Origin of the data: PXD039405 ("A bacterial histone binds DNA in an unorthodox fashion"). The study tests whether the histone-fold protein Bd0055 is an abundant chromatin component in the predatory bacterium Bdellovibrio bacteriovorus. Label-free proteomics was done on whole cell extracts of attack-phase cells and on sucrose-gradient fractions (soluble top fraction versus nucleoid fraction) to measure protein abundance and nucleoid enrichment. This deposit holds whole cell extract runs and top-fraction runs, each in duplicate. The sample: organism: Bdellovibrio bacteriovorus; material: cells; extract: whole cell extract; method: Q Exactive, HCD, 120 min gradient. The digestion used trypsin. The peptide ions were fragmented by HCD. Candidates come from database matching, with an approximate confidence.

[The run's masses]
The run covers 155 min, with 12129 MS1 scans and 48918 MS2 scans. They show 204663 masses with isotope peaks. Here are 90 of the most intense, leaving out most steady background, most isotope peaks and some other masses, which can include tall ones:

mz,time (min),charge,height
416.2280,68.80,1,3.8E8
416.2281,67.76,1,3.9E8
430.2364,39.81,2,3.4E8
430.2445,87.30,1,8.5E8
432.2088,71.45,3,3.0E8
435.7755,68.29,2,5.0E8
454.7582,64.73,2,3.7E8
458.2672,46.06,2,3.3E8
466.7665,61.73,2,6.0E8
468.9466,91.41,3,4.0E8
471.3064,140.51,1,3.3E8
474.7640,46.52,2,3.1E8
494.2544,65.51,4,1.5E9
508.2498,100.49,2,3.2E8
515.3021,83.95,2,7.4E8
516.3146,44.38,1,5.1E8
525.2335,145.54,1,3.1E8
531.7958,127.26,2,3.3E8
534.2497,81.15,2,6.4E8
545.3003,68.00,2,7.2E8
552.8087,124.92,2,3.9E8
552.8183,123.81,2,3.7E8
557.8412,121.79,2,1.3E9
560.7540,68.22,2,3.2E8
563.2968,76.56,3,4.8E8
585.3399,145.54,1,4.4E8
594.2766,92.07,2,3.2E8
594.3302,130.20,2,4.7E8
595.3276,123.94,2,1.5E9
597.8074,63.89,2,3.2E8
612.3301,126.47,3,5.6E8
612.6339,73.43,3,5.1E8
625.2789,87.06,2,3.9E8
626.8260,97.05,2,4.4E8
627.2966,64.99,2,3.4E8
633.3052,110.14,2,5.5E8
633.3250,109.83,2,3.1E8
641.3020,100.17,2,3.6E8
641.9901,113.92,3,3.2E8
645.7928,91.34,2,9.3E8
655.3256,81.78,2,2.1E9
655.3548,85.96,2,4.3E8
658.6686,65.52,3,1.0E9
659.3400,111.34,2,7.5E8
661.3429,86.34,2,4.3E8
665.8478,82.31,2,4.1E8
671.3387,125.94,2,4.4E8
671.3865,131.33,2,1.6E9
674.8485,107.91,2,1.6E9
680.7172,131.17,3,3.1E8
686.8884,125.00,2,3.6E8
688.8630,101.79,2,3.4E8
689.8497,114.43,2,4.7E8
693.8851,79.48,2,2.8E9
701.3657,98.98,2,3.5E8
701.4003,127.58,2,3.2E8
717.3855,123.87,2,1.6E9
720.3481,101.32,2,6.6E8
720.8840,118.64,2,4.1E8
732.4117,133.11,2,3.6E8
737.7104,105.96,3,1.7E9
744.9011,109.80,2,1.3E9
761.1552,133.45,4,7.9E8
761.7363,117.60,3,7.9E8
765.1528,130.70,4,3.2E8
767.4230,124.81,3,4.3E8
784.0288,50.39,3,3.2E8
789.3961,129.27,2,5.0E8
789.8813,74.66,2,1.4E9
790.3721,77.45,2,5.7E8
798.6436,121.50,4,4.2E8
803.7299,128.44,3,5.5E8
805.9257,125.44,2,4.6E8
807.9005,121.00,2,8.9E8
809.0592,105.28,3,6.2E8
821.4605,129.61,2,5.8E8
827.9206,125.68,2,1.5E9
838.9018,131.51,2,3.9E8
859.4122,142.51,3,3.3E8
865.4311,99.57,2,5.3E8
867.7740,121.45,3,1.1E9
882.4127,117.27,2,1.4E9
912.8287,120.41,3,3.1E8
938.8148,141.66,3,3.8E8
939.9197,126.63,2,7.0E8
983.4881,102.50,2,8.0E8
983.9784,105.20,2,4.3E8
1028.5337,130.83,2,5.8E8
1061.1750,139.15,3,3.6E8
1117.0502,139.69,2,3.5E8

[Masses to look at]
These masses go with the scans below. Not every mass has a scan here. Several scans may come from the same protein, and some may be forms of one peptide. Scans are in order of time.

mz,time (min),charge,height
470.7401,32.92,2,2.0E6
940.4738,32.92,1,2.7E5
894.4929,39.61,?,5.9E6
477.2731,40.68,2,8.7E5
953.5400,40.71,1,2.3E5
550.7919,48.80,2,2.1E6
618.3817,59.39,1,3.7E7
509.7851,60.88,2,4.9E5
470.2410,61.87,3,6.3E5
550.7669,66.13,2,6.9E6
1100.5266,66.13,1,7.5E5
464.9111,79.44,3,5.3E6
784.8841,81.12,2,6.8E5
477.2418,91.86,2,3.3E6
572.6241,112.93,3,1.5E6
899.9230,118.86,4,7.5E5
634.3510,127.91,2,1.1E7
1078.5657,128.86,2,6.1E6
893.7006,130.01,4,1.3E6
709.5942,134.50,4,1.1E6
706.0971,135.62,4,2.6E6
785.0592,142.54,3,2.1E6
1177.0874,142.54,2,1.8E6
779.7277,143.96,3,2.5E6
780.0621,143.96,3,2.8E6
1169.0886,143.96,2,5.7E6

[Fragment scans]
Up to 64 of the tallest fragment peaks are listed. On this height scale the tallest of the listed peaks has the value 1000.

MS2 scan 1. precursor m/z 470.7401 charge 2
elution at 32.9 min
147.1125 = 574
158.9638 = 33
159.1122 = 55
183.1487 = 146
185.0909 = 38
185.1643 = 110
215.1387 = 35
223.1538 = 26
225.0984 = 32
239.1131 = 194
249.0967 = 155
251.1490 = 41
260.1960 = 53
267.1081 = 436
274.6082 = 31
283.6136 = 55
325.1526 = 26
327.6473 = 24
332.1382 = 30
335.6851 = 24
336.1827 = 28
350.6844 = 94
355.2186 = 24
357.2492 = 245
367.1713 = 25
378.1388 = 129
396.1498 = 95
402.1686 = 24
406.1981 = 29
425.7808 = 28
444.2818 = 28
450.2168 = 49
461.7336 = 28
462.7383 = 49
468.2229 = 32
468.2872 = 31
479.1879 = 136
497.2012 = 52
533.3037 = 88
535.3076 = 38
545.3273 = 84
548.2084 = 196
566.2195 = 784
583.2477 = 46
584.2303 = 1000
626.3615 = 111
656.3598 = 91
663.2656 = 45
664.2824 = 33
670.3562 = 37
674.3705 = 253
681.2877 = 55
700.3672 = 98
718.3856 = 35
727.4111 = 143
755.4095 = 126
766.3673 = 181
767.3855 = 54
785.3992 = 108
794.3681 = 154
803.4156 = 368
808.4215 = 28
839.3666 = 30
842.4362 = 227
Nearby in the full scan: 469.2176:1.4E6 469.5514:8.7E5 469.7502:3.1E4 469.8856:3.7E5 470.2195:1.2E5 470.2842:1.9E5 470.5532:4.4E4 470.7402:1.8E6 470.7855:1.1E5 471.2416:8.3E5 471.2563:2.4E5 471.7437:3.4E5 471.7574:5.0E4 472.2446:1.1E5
Fragment matches: 147.1125 is y(1) +K, 260.1960 is y(2) +I, 357.2492 is y(3) +P, 444.2818 is y(4) +S, 545.3273 is y(5) +T, 674.3705 is y(6) +E, 803.4156 is y(7) +E, 267.1081 is b(2) +HE, 396.1498 is b(3) +E, 497.2012 is b(4) +T, 584.2303 is b(5) +S, 681.2877 is b(6) +P, 794.3681 is b(7) +I, 656.3598 is y(6)-H2O, 785.3992 is y(7)-H2O, 249.0967 is b(2)-H2O, 378.1388 is b(3)-H2O, 479.1879 is b(4)-H2O, 566.2195 is b(5)-H2O, 283.6136 is b(5)-H2O++, 663.2656 is b(6)-H2O, 332.1382 is b(6)-H2O++, 239.1131 is a(2), 766.3673 is a(7), 461.7336 is parent-H2O++, 185.0909 is SP internal
Best hit: HEETSPIK
Conf.: very strong

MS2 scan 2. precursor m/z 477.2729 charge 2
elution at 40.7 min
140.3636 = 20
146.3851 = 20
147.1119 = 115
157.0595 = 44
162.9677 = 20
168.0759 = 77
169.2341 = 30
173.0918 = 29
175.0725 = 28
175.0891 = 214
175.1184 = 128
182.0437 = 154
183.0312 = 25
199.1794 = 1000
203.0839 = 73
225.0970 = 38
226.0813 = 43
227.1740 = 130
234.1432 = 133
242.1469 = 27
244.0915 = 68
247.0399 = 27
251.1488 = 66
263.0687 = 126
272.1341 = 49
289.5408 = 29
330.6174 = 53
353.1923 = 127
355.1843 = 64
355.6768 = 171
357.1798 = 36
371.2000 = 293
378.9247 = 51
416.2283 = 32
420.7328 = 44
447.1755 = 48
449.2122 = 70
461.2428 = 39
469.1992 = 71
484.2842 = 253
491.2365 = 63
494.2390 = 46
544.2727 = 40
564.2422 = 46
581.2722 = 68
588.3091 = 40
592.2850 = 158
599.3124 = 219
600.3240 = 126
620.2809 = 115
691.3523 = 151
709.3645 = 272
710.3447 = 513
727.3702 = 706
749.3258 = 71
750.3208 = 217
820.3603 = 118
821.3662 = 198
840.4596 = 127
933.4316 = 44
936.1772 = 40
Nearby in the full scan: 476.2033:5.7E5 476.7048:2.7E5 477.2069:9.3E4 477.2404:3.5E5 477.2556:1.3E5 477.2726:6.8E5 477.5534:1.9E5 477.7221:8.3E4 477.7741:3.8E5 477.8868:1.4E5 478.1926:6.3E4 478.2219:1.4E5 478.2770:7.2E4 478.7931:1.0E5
Fragment matches: 147.1119 is y(1) +K, 234.1432 is y(2) +S, 371.2000 is y(3) +H, 484.2842 is y(4) +I, 599.3124 is y(5) +D, 727.3702 is y(6) +Q, 840.4596 is y(7) +I, 420.7328 is y(7)++, 227.1740 is b(2) +LI, 353.1923 is y(3)-H2O, 709.3645 is y(6)-H2O, 710.3447 is y(6)-NH3, 355.1843 is y(6)-H2O++, 355.6768 is y(6)-NH3++, 199.1794 is a(2), 225.0970 is HS internal, 242.1469 is IQ internal, 244.0915 is QD internal, 251.1488 is IH internal
Best hit: LIQDIHSK
Conf.: very strong

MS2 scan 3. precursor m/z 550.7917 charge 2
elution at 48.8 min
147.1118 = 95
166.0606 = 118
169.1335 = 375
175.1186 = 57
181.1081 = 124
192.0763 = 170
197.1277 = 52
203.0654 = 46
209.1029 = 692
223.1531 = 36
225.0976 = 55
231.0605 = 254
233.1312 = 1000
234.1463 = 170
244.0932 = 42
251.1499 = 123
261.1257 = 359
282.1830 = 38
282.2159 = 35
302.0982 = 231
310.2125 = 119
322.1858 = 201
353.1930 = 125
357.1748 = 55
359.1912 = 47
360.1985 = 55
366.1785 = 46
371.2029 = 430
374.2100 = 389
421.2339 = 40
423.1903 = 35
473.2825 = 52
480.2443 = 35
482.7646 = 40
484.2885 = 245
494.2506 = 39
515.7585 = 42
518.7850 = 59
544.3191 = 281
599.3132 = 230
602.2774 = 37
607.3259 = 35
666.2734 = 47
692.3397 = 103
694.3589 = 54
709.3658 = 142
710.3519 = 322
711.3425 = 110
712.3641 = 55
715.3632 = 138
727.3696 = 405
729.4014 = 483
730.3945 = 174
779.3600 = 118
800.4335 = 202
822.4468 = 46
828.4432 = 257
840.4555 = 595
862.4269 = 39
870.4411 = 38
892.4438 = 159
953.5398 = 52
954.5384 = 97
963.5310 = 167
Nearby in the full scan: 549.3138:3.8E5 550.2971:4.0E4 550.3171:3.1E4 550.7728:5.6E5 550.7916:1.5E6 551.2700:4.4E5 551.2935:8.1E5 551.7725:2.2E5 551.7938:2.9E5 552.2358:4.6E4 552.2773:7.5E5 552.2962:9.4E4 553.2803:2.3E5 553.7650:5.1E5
Against scan 2, this peptide measures about 147.04 Da heavier. Shared peaks include that scan's y(1), y(2), y(3), y(4), y(5), y(6) and y(7). Shifted by that mass: scan 2's b(2) to 374.2100 (b(3) here).
Fragment matches: 147.1118 is y(1) +K, 234.1463 is y(2) +S, 371.2029 is y(3) +H, 484.2885 is y(4) +I, 599.3132 is y(5) +D, 727.3696 is y(6) +Q, 840.4555 is y(7) +I, 953.5398 is y(8) +L, 261.1257 is b(2) +M(+15.99)L, 374.2100 is b(3) +I, 353.1930 is y(3)-H2O, 709.3658 is y(6)-H2O, 710.3519 is y(6)-NH3, 822.4468 is y(7)-H2O, 197.1277 is b(2)-CH4SO, 310.2125 is b(3)-CH4SO, 712.3641 is b(6)-H2O, 233.1312 is a(2), 223.1531 is IH-CO internal, 225.0976 is HS internal, 244.0932 is QD internal, 251.1499 is IH internal, 357.1748 is IQD internal, 366.1785 is DIH internal
Best hit: M(+15.99)LIQDIHSK
Conf.: very strong
Apparently also in the isolation window: DDAAGQAIANR, charge 2, m/z 551.27; its peaks: 175.1186 is y(1), 231.0605 is b(2), 302.0982 is b(3), 360.1985 is y(3), 473.2825 is y(4), 544.3191 is y(5), 729.4014 is y(7), 800.4335 is y(8)

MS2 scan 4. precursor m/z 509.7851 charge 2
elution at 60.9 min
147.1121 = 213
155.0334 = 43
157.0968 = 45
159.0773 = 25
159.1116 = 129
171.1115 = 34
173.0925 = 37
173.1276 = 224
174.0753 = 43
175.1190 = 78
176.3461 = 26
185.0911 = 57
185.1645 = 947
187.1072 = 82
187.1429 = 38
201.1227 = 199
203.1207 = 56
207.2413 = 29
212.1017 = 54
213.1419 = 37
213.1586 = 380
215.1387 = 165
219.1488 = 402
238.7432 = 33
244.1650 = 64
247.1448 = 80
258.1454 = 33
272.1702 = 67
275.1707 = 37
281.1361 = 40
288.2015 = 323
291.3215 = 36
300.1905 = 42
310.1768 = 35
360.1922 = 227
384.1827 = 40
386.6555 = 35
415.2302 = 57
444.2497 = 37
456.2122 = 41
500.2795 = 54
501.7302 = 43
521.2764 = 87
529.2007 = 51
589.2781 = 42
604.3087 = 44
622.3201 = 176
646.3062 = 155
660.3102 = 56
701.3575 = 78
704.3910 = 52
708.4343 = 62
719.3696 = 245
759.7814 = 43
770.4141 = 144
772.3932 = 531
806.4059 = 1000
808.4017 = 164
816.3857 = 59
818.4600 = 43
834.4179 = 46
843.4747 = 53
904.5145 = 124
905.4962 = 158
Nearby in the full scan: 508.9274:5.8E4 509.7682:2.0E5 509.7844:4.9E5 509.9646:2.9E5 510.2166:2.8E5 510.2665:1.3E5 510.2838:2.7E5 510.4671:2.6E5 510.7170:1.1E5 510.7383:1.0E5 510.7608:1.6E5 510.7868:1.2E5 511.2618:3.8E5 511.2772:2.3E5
Fragment matches: 147.1121 is y(1) +K, 521.2764 is y(4) +C(+57.02)TL, 622.3201 is y(5) +T, 719.3696 is y(6) +P, 360.1922 is y(6)++, 806.4059 is y(7) +S, 213.1586 is b(2) +LV, 300.1905 is b(3) +S, 604.3087 is y(5)-H2O, 701.3575 is y(6)-H2O, 185.1645 is a(2), 157.0968 is SP-CO internal, 159.1116 is VS-CO internal, 185.0911 is SP internal, 187.1072 is VS internal, 187.1429 is TL-CO internal, 215.1387 is TL internal
Best hit: LVSPTC(+57.02)TLK
Conf.: strong

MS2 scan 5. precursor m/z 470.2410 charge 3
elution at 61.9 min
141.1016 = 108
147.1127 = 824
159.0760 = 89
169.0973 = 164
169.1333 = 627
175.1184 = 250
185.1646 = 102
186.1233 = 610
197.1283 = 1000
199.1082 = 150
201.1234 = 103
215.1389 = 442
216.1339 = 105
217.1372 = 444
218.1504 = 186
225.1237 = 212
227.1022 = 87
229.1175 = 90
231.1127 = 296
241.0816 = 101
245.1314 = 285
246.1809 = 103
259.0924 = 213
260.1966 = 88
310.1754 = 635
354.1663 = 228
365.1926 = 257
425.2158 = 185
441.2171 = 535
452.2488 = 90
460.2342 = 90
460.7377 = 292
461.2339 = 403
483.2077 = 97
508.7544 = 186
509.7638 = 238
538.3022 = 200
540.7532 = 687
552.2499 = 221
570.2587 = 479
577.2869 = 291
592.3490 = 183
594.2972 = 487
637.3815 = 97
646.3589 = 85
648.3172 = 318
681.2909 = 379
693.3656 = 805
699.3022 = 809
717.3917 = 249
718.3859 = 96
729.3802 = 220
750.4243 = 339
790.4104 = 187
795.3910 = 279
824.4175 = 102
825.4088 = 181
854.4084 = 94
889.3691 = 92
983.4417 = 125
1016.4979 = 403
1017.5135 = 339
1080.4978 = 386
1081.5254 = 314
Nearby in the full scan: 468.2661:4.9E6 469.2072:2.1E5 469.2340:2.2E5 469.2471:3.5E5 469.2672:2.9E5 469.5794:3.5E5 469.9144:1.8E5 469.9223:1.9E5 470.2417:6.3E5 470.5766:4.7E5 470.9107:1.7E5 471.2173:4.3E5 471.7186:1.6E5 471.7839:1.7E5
Fragment matches: 147.1127 is y(1) +K, 260.1966 is y(2) +L, 592.3490 is y(5) +ANF, 854.4084 is y(7) +M(+15.99)D, 983.4417 is y(8) +E, 1080.4978 is y(9) +P, 540.7532 is y(9)++, 648.3172 is y(11)++ +SK, 201.1234 is b(2) +IS, 790.4104 is y(7)-CH4SO, 1016.4979 is y(9)-CH4SO, 508.7544 is y(9)-CH4SO++, 824.4175 is b(8)-CH4SO
Best hit: ISKPEM(+15.99)DANFLK
Conf.: very strong

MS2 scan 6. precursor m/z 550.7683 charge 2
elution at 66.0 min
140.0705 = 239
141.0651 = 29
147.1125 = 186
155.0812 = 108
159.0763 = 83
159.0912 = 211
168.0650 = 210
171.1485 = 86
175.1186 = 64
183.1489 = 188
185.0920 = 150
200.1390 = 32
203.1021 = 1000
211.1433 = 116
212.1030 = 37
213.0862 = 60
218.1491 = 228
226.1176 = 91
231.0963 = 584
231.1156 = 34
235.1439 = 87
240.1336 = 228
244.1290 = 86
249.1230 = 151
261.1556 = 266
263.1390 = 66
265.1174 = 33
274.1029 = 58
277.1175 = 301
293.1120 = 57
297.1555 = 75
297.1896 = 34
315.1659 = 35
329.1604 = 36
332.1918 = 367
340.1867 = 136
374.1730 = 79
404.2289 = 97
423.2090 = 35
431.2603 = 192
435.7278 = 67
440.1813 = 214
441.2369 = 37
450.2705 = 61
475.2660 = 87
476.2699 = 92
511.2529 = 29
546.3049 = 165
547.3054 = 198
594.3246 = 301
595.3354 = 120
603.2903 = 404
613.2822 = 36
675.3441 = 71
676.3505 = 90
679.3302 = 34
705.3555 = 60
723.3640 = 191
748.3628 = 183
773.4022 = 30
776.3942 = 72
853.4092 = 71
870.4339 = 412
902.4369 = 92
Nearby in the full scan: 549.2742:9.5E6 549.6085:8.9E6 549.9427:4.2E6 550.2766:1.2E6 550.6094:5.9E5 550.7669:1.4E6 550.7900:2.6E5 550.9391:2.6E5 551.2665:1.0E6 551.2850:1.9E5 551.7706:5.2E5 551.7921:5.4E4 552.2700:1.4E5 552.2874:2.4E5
Fragment matches: 147.1125 is y(1) +K, 261.1556 is y(2) +N, 332.1918 is y(3) +A, 431.2603 is y(4) +V, 594.3246 is y(5) +Y, 723.3640 is y(6) +E, 870.4339 is y(7) +F, 231.0963 is b(2) +TE, 244.1290 is y(2)-NH3, 315.1659 is y(3)-NH3, 705.3555 is y(6)-H2O, 853.4092 is y(7)-NH3, 213.0862 is b(2)-H2O, 203.1021 is a(2), 235.1439 is YV-CO internal, 249.1230 is EF-CO internal, 263.1390 is YV internal, 265.1174 is EY-CO internal, 277.1175 is EF internal, 293.1120 is EY internal, 440.1813 is FEY internal
Best hit: TEFEYVANK
Conf.: very strong
Apparently also in the isolation window: EKPLETGDTEAAWAK, charge 3, m/z 549.27; its peaks: 218.1491 is y(2), 404.2289 is y(3), 475.2660 is y(4), 546.3049 is y(5), 675.3441 is y(6), 776.3942 is y(7)

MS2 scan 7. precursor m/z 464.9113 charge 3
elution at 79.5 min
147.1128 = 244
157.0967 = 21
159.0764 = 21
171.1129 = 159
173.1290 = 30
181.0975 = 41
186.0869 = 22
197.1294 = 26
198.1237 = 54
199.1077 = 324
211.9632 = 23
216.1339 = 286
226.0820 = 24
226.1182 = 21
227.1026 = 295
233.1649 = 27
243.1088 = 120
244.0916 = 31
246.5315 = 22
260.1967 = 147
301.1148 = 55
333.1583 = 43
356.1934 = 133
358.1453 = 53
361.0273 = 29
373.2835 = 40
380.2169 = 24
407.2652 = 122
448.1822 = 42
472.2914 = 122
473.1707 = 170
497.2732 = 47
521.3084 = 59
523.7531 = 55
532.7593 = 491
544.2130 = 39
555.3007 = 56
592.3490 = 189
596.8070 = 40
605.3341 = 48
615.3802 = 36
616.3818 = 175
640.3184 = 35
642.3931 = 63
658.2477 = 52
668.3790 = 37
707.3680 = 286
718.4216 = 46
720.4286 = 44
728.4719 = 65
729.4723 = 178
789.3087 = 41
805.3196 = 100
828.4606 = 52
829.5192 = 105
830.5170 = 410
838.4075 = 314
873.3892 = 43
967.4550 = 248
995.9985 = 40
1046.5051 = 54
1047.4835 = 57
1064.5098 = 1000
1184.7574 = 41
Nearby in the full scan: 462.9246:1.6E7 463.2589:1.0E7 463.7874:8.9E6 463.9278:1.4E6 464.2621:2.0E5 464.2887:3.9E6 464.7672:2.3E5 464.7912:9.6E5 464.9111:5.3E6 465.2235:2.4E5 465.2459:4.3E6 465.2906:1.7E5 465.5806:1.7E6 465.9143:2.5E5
Against scan 5, the neutral mass is about 15.99 Da lighter. Recurring here: scan 5's y(1), y(2) and y(5). Moved by the same mass, divided by the ion's charge: that scan's y(7) to 838.4075, y(8) to 967.4550, y(9) to 1064.5098, y(9)++ to 532.7593, y(11)++ to 640.3184.
Fragment matches: 147.1128 is y(1) +K, 260.1967 is y(2) +L, 407.2652 is y(3) +F, 521.3084 is y(4) +N, 592.3490 is y(5) +A, 707.3680 is y(6) +D, 838.4075 is y(7) +M, 967.4550 is y(8) +E, 1064.5098 is y(9) +P, 532.7593 is y(9)++, 596.8070 is y(10)++ +K, 640.3184 is y(11)++ +S, 1046.5051 is y(9)-H2O, 1047.4835 is y(9)-NH3, 523.7531 is y(9)-H2O++, 173.1290 is a(2), 186.0869 is AN internal, 198.1237 is SK-H2O internal, 216.1339 is SK internal, 227.1026 is PE internal, 301.1148 is DAN internal, 333.1583 is ANF internal, 358.1453 is PEM internal, 448.1822 is DANF internal, 473.1707 is PEMD internal, 658.2477 is PEMDAN internal
Best hit: ISKPEMDANFLK
Conf.: very strong
Apparently also in the isolation window: PTINQLIK, charge 2, m/z 463.79; its peaks: 199.1077 is b(2), 373.2835 is y(3), 615.3802 is y(5), 728.4719 is y(6), 829.5192 is y(7)

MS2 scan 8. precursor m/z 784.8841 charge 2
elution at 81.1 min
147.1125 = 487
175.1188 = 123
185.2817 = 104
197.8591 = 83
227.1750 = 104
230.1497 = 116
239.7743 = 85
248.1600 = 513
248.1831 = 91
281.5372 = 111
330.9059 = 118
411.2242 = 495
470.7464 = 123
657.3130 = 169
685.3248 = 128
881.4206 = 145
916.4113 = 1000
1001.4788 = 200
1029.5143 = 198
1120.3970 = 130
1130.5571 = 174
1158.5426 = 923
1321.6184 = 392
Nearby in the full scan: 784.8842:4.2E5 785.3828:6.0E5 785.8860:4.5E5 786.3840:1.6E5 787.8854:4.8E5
Fragment matches: 147.1125 is y(1) +K, 248.1600 is y(2) +T, 411.2242 is y(3) +Y, 657.3130 is b(5), 916.4113 is b(8) +GAM, 1029.5143 is b(9) +I, 1158.5426 is b(10) +E, 1321.6184 is b(11) +Y, 230.1497 is y(2)-H2O
Best hit: REEEIGAMIEYTK
Conf.: very strong

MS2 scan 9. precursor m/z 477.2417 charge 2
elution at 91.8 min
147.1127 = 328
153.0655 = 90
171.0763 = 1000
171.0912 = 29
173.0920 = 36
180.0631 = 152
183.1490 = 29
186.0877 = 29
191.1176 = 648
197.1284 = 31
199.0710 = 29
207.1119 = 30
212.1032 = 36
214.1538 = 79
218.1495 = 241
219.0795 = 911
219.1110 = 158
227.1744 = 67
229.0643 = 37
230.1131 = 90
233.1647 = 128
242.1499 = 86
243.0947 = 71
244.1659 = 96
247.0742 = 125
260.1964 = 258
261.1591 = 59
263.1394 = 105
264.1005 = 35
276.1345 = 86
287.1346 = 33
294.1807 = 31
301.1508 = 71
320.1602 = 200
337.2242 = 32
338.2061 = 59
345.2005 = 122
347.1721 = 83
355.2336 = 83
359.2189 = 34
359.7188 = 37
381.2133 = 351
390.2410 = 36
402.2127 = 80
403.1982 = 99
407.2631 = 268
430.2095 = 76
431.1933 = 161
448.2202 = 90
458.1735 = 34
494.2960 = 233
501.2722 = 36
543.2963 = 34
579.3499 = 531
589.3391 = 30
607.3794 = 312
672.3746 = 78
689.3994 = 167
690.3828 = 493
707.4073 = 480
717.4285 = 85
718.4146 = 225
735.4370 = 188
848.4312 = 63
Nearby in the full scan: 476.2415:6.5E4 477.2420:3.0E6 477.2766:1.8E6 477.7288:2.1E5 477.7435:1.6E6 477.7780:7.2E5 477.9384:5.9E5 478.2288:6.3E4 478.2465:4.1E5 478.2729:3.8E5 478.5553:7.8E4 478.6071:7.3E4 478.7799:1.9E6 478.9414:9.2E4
Fragment matches: 147.1127 is y(1) +K, 260.1964 is y(2) +L, 407.2631 is y(3) +F, 579.3499 is y(5) +TA, 707.4073 is y(6) +Q, 247.0742 is b(2) +DM, 390.2410 is y(3)-NH3, 689.3994 is y(6)-H2O, 690.3828 is y(6)-NH3, 345.2005 is y(6)-H2O++, 229.0643 is b(2)-H2O, 458.1735 is b(4)-H2O, 219.0795 is a(2), 301.1508 is QTA internal, 320.1602 is TAF internal, 448.2202 is QTAF internal
Best hit: DMQTAFLK
Conf.: very strong
Apparently also in the isolation window: AFQILYAK, charge 2, m/z 477.28; its peaks: 218.1495 is y(2), 219.1110 is b(2), 347.1721 is b(3), 381.2133 is y(3), 494.2960 is y(4), 607.3794 is y(5), 735.4370 is y(6)

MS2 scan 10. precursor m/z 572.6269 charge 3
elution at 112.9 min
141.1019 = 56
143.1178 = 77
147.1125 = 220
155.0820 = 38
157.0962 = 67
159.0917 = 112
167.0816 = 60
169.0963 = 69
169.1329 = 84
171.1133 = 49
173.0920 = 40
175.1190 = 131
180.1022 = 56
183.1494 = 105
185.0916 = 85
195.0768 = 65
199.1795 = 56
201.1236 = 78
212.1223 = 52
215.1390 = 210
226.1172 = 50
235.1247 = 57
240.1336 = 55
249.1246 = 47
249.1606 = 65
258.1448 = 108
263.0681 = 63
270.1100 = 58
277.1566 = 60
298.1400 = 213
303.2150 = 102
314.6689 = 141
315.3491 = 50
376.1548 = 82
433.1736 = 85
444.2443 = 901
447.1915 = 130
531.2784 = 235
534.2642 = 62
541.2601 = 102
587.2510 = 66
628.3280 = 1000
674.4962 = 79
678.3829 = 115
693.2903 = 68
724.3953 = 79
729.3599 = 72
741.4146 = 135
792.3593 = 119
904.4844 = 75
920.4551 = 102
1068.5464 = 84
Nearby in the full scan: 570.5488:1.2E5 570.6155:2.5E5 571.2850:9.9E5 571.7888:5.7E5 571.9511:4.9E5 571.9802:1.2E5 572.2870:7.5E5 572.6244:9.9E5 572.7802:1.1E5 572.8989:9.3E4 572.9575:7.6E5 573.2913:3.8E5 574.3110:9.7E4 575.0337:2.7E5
Fragment matches: none made
Best hit: no peptide assigned

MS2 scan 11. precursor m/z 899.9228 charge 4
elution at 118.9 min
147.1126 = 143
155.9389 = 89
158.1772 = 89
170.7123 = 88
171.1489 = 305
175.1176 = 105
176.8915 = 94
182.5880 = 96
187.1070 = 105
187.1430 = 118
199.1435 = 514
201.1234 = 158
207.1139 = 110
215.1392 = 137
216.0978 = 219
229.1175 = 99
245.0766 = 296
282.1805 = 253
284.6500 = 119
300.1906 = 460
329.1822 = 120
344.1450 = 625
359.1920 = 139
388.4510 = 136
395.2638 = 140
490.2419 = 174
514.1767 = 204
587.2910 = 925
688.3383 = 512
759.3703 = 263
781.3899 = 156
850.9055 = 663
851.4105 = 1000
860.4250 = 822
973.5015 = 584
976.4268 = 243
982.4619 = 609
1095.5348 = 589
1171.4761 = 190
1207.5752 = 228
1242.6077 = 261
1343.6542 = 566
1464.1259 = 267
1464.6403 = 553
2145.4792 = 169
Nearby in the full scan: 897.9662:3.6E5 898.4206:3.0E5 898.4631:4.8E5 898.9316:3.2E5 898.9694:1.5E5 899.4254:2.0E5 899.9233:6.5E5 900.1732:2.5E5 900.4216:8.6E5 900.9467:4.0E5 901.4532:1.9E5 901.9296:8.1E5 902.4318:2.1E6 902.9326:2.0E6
Fragment matches: none made
Best hit: no peptide assigned

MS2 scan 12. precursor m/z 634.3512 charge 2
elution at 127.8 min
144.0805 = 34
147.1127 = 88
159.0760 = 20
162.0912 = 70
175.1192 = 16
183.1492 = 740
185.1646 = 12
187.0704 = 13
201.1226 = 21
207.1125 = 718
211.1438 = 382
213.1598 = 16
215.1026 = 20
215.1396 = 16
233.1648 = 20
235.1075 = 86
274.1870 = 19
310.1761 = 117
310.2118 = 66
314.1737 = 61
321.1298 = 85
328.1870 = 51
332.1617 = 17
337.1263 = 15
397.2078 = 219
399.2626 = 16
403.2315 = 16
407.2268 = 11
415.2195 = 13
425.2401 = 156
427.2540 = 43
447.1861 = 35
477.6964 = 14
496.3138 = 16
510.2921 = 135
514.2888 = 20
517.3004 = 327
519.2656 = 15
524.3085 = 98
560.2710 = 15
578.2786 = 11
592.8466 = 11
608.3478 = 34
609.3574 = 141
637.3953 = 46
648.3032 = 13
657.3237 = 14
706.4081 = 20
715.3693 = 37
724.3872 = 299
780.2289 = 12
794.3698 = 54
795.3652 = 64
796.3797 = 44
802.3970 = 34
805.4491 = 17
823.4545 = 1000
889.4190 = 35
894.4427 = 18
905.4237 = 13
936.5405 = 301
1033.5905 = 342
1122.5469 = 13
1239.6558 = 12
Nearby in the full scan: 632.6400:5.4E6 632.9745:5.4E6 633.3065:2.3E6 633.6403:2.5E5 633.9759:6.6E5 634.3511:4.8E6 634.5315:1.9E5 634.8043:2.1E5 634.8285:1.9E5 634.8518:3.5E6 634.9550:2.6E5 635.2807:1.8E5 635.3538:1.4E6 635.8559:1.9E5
Fragment matches: 147.1127 is y(1) +K, 310.1761 is y(2) +Y, 397.2078 is y(3) +S, 510.2921 is y(4) +L, 609.3574 is y(5) +V, 724.3872 is y(6) +D, 823.4545 is y(7) +V, 936.5405 is y(8) +I, 1033.5905 is y(9) +P, 517.3004 is y(9)++, 235.1075 is b(2) +SF, 332.1617 is b(3) +P, 805.4491 is y(7)-H2O, 207.1125 is a(2), 183.1492 is PI-CO internal, 185.1646 is IV-CO internal, 201.1226 is LS internal, 211.1438 is PI internal, 213.1598 is IV internal, 215.1026 is VD internal, 310.2118 is PIV internal, 314.1737 is VDV internal, 328.1870 is IVD internal, 415.2195 is DVLS internal, 425.2401 is PIVD internal, 427.2540 is IVDV internal, 524.3085 is PIVDV internal, 637.3953 is PIVDVL internal
Best hit: SFPIVDVLSYK
Conf.: very strong

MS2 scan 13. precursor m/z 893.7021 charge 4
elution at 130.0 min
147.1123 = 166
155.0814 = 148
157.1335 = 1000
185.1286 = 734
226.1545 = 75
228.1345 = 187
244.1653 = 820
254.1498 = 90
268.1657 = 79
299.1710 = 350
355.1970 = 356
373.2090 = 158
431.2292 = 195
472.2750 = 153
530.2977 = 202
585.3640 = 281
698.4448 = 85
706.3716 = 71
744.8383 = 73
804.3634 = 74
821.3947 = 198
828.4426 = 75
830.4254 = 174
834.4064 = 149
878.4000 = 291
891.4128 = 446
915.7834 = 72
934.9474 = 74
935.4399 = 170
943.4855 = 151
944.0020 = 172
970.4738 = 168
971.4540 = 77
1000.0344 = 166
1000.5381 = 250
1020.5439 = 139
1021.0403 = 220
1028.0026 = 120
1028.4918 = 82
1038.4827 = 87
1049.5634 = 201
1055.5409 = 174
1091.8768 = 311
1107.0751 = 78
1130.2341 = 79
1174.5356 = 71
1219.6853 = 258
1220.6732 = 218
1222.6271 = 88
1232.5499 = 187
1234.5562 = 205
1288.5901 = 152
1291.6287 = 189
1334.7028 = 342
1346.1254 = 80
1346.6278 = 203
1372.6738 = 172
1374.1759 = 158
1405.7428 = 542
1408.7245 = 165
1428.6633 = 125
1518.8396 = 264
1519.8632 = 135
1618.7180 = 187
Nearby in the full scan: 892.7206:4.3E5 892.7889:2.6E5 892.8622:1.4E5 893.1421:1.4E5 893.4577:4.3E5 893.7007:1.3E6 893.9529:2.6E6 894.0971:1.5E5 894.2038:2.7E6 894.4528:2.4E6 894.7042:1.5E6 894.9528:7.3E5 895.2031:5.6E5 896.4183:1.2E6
Fragment matches: none made
Best hit: no confident match

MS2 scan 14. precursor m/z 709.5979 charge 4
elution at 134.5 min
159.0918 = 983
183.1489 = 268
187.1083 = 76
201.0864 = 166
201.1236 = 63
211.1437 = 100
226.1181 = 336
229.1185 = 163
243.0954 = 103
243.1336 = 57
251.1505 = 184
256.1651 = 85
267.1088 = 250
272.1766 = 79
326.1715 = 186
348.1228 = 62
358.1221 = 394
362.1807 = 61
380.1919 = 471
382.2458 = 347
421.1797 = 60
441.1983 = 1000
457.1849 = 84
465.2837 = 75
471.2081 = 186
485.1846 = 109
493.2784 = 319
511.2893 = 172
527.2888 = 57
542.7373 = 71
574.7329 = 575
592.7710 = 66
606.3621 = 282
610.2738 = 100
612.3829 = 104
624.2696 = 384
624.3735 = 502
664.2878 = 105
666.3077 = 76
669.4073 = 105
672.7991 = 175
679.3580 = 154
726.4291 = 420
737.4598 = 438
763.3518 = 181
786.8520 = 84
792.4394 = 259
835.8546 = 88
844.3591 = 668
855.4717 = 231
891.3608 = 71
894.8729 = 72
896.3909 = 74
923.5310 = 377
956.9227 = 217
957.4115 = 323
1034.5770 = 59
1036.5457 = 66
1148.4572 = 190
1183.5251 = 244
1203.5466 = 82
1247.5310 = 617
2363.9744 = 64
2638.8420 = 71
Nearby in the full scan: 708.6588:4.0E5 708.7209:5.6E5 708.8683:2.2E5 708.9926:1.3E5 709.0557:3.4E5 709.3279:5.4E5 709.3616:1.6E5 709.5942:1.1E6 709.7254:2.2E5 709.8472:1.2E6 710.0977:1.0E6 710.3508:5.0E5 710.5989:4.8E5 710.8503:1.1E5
Fragment matches: 382.2458 is y(3) +HLL, 511.2893 is y(4) +E, 624.3735 is y(5) +L, 737.4598 is y(6) +L, 923.5310 is y(7) +W, 201.0864 is b(2) +AE, 348.1228 is b(3) +M(+15.99), 485.1846 is b(4) +H, 243.0954 is b(4)++, 1148.4572 is b(10), 574.7329 is b(10)++, 1247.5310 is b(11) +V, 624.2696 is b(11)++, 672.7991 is b(12)++ +P, 786.8520 is b(14)++ +ID, 844.3591 is b(15)++ +D, 956.9227 is b(17)++ +PQ, 493.2784 is y(4)-H2O, 606.3621 is y(5)-H2O, 1034.5770 is y(8)-NH3, 1183.5251 is b(11)-CH4SO, 457.1849 is a(4), 183.1489 is PI-CO internal, 201.1236 is ID-CO internal, 211.1437 is PI internal, 226.1181 is PQ internal, 229.1185 is ID internal, 243.1336 is LE internal, 251.1505 is HL internal, 267.1088 is EH internal, 326.1715 is PID internal, 362.1807 is LEH-H2O internal, 380.1919 is LEH internal, 441.1983 is PIDD internal, 664.2878 is PWAGHD internal, 666.3077 is PIDDPQ internal, 159.0918 is imm. W
Best hit: AEM(+15.99)HPWAGHDVPIDDPQWLLEHLL
Conf.: very strong
Apparently also in the isolation window: AALVNWTESLALEGGPLNIR, charge 3, m/z 708.72; its peaks: 256.1651 is b(3), 612.3829 is y(5), 669.4073 is y(6), 726.4291 is y(7), 855.4717 is y(8)

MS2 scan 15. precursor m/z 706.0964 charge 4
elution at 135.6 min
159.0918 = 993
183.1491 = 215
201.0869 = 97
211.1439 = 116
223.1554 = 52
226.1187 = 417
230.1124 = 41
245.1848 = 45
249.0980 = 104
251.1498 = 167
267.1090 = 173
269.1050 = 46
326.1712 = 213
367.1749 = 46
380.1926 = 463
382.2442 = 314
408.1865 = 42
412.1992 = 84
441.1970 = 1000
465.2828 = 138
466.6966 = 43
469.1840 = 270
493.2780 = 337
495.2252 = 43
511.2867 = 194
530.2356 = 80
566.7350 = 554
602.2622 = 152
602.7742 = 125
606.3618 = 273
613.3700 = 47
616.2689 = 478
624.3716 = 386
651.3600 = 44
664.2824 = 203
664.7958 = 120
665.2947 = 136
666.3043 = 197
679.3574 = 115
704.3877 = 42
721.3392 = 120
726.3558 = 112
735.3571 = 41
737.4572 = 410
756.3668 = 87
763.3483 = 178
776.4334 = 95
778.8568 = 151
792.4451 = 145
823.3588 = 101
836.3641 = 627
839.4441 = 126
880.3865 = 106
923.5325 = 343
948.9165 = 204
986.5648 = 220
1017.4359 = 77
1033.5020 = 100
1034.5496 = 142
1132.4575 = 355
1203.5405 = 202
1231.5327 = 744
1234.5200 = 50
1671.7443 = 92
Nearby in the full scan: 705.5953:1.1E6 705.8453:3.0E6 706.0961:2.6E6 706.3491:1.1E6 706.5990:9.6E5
Fragment matches: 245.1848 is y(2) +LL, 382.2442 is y(3) +H, 511.2867 is y(4) +E, 624.3716 is y(5) +L, 737.4572 is y(6) +L, 923.5325 is y(7) +W, 201.0869 is b(2) +AE, 469.1840 is b(4) +MH, 823.3588 is b(7) +PWA, 880.3865 is b(8) +G, 1017.4359 is b(9) +H, 1132.4575 is b(10) +D, 566.7350 is b(10)++, 1231.5327 is b(11) +V, 616.2689 is b(11)++, 664.7958 is b(12)++ +P, 721.3392 is b(13)++ +I, 778.8568 is b(14)++ +D, 1671.7443 is b(15) +D, 836.3641 is b(15)++, 948.9165 is b(17)++ +PQ, 493.2780 is y(4)-H2O, 606.3618 is y(5)-H2O, 1203.5405 is a(11), 183.1491 is PI-CO internal, 211.1439 is PI internal, 223.1554 is HL-CO internal, 226.1187 is PQ internal, 249.0980 is EH-H2O internal, 251.1498 is HL internal, 267.1090 is EH internal, 269.1050 is MH internal, 326.1712 is PID internal, 380.1926 is LEH internal, 412.1992 is PQW internal, 441.1970 is PIDD internal, 664.2824 is PWAGHD internal, 159.0918 is imm. W, 665.2947 is b(12)++ isotope
Best hit: AEMHPWAGHDVPIDDPQWLLEHLL isolated at M+2
Conf.: very strong

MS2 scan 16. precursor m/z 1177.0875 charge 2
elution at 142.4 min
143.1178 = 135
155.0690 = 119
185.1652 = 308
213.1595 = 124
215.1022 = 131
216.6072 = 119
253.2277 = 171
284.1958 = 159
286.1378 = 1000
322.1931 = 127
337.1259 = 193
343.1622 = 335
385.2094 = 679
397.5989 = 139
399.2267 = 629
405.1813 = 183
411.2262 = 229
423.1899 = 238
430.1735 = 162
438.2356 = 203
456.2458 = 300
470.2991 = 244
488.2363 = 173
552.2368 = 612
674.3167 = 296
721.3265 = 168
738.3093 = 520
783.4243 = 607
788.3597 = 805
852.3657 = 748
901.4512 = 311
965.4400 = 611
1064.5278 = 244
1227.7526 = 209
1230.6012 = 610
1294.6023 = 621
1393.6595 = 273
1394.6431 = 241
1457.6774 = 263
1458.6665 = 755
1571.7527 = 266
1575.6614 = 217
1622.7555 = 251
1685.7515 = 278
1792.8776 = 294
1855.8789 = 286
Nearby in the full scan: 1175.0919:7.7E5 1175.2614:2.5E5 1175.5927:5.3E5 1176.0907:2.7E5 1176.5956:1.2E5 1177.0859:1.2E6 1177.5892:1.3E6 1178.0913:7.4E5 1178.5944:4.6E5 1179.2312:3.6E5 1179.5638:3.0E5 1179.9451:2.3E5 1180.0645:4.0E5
Fragment matches: 423.1899 is y(3) +EM(+15.99)K, 552.2368 is y(4) +E, 738.3093 is y(5) +W, 852.3657 is y(6) +N, 965.4400 is y(7) +I, 1064.5278 is y(8) +V, 1294.6023 is y(10) +TE, 1457.6774 is y(11) +Y, 1685.7515 is y(13) +DL, 1855.8789 is y(15) +GL, 213.1595 is b(2) +LV, 385.2094 is b(4) +DG, 783.4243 is b(8), 405.1813 is y(3)-H2O, 488.2363 is y(4)-CH4SO, 674.3167 is y(5)-CH4SO, 788.3597 is y(6)-CH4SO, 1230.6012 is y(10)-CH4SO, 1393.6595 is y(11)-CH4SO, 185.1652 is a(2), 215.1022 is VD internal, 284.1958 is LGL internal, 286.1378 is DGL internal, 343.1622 is DGLG internal, 399.2267 is LGLD internal, 430.1735 is NWE internal, 456.2458 is EVIN internal
Best hit: LVDGLGLDLYTEVINWEEM(+15.99)K
Conf.: very strong

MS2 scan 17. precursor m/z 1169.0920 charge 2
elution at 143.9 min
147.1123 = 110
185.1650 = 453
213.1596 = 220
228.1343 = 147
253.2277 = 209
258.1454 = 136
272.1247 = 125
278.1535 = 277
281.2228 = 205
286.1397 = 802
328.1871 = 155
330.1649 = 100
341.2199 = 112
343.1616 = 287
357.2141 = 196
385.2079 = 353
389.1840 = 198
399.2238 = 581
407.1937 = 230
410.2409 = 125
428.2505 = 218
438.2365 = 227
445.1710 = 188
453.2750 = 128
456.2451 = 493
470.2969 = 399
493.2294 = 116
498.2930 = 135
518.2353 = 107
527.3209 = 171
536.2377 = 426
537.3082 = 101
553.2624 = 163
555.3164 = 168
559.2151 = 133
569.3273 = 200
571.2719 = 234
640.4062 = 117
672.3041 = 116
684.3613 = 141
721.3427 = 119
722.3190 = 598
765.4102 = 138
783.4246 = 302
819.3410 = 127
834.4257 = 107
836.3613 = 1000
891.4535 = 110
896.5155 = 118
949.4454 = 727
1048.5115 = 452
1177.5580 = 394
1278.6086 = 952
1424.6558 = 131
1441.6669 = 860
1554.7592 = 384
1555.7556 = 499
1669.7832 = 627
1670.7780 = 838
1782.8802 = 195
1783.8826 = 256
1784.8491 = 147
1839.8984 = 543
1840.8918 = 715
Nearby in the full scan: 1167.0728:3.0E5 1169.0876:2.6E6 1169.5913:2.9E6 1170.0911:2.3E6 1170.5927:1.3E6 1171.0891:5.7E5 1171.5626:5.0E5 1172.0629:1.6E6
Relative to scan 16, this peptide measures about 15.99 Da lighter. Shared peaks include scan 16's b(2), b(4) and b(8). Moved by the same mass: that scan's y(3) to 407.1937, y(4) to 536.2377, y(5) to 722.3190, y(6) to 836.3613, y(7) to 949.4454.
Fragment matches: 147.1123 is y(1) +K, 278.1535 is y(2) +M, 407.1937 is y(3) +E, 536.2377 is y(4) +E, 722.3190 is y(5) +W, 836.3613 is y(6) +N, 949.4454 is y(7) +I, 1048.5115 is y(8) +V, 1177.5580 is y(9) +E, 1278.6086 is y(10) +T, 1441.6669 is y(11) +Y, 721.3427 is y(11)++, 1554.7592 is y(12) +L, 1669.7832 is y(13) +D, 1782.8802 is y(14) +L, 1839.8984 is y(15) +G, 213.1596 is b(2) +LV, 328.1871 is b(3) +D, 385.2079 is b(4) +G, 498.2930 is b(5) +L, 555.3164 is b(6) +G, 783.4246 is b(8) +LD, 896.5155 is b(9) +L, 389.1840 is y(3)-H2O, 518.2353 is y(4)-H2O, 819.3410 is y(6)-NH3, 1424.6558 is y(11)-NH3, 537.3082 is b(6)-H2O, 765.4102 is b(8)-H2O, 185.1650 is a(2), 357.2141 is a(4), 470.2969 is a(5), 527.3209 is a(6), 228.1343 is IN internal, 272.1247 is VDG internal, 286.1397 is DGL internal, 330.1649 is TEV internal, 341.2199 is GLGL internal, 343.1616 is DGLG internal, 399.2238 is LGLD internal, 445.1710 is WEE internal, 456.2451 is EVIN internal, 493.2294 is DLYT internal, 559.2151 is NWEE internal, 1555.7556 is y(12) isotope, 1670.7780 is y(13) isotope, 1783.8826 is y(14) isotope, 1840.8918 is y(15) isotope
Best hit: LVDGLGLDLYTEVINWEEMK
Conf.: very strong

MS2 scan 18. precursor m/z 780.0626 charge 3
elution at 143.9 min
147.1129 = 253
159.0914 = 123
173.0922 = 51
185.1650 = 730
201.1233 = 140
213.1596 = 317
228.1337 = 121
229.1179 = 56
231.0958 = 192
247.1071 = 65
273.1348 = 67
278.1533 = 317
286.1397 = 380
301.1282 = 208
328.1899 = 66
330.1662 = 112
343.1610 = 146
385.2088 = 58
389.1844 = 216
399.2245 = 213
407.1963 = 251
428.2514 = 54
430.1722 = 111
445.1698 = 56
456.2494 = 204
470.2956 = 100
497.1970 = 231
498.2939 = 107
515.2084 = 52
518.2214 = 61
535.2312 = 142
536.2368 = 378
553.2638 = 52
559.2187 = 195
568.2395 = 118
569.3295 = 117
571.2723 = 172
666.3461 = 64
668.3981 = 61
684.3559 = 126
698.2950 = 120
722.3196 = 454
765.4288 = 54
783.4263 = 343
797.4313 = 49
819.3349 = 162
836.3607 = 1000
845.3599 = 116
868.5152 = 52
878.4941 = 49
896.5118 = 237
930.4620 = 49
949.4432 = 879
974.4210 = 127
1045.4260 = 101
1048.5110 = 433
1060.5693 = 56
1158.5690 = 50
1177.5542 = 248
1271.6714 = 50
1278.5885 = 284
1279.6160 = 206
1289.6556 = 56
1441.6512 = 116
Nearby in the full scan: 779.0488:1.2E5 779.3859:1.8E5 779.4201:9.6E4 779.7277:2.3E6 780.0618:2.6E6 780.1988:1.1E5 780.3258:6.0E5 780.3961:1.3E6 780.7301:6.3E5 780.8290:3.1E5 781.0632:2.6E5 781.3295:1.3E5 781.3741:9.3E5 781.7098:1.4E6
Fragment matches: 147.1129 is y(1) +K, 278.1533 is y(2) +M, 407.1963 is y(3) +E, 536.2368 is y(4) +E, 722.3196 is y(5) +W, 836.3607 is y(6) +N, 949.4432 is y(7) +I, 1048.5110 is y(8) +V, 1177.5542 is y(9) +E, 1278.5885 is y(10) +T, 1441.6512 is y(11) +Y, 213.1596 is b(2) +LV, 328.1899 is b(3) +D, 385.2088 is b(4) +G, 498.2939 is b(5) +L, 668.3981 is b(7) +GL, 783.4263 is b(8) +D, 896.5118 is b(9) +L, 1289.6556 is b(12) +YTE, 389.1844 is y(3)-H2O, 518.2214 is y(4)-H2O, 819.3349 is y(6)-NH3, 878.4941 is b(9)-H2O, 185.1650 is a(2), 470.2956 is a(5), 868.5152 is a(9), 201.1233 is LD-CO internal, 228.1337 is IN internal, 229.1179 is LD internal, 231.0958 is TE internal, 273.1348 is NW-CO internal, 286.1397 is DGL internal, 301.1282 is NW internal, 330.1662 is TEV internal, 343.1610 is DGLG internal, 399.2245 is LGLD internal, 430.1722 is NWE internal, 445.1698 is WEE internal, 559.2187 is NWEE internal, 159.0914 is imm. W
Best hit: LVDGLGLDLYTEVINWEEMK isolated at M+1
Conf.: very strong

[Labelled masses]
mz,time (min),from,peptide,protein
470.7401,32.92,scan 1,HEETSPIK,"Hydrolase, alpha/beta fold family (Q6MKH5)"
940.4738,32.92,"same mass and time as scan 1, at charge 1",HEETSPIK,"Hydrolase, alpha/beta fold family (Q6MKH5)"
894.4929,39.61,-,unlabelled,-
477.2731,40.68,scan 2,LIQDIHSK,wbpG
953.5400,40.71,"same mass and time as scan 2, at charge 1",LIQDIHSK,wbpG
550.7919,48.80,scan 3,M(+15.99)LIQDIHSK,wbpG
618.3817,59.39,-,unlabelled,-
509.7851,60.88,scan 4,LVSPTC(+57.02)TLK,"Hydrolase, alpha/beta fold family (Q6MKH5)"
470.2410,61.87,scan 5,ISKPEM(+15.99)DANFLK,wbpG
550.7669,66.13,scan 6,TEFEYVANK,wbpG
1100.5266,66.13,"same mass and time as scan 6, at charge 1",TEFEYVANK,wbpG
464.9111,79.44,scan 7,ISKPEMDANFLK,wbpG
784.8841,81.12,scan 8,REEEIGAMIEYTK,"Hydrolase, alpha/beta fold family (Q6MKH5)"
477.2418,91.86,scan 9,DMQTAFLK,wbpG
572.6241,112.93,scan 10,unlabelled,-
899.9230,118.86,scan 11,unlabelled,-
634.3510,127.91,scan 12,SFPIVDVLSYK,wbpG
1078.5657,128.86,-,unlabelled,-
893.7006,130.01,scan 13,unlabelled,-
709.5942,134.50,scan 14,AEM(+15.99)HPWAGHDVPIDDPQWLLEHLL,"Hydrolase, alpha/beta fold family (Q6MKH5)"
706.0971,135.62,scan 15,AEMHPWAGHDVPIDDPQWLLEHLL isolated at M+2,"Hydrolase, alpha/beta fold family (Q6MKH5)"
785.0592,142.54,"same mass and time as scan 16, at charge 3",LVDGLGLDLYTEVINWEEM(+15.99)K,wbpG
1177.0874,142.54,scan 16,LVDGLGLDLYTEVINWEEM(+15.99)K,wbpG
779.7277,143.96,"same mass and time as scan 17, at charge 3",LVDGLGLDLYTEVINWEEMK,wbpG
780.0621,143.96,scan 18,LVDGLGLDLYTEVINWEEMK isolated at M+1,wbpG
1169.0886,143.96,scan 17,LVDGLGLDLYTEVINWEEMK,wbpG

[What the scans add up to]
- Scans 1, 4, 8, 14 and 15: 4 peptides of Hydrolase, alpha/beta fold family (Bd2417, Q6MKH5). These scans cover residues 48-55, 155-167, 206-214 and 223-246 of its 246 residues.
- Scans 2, 3, 5, 6, 7, 9, 12, 16, 17 and 18: 7 peptides of LPS biosynthesis protein WbpG (wbpG, Q6MME4). These scans cover residues 131-158, 214-222, 230-240 and 327-347 of its 394 residues.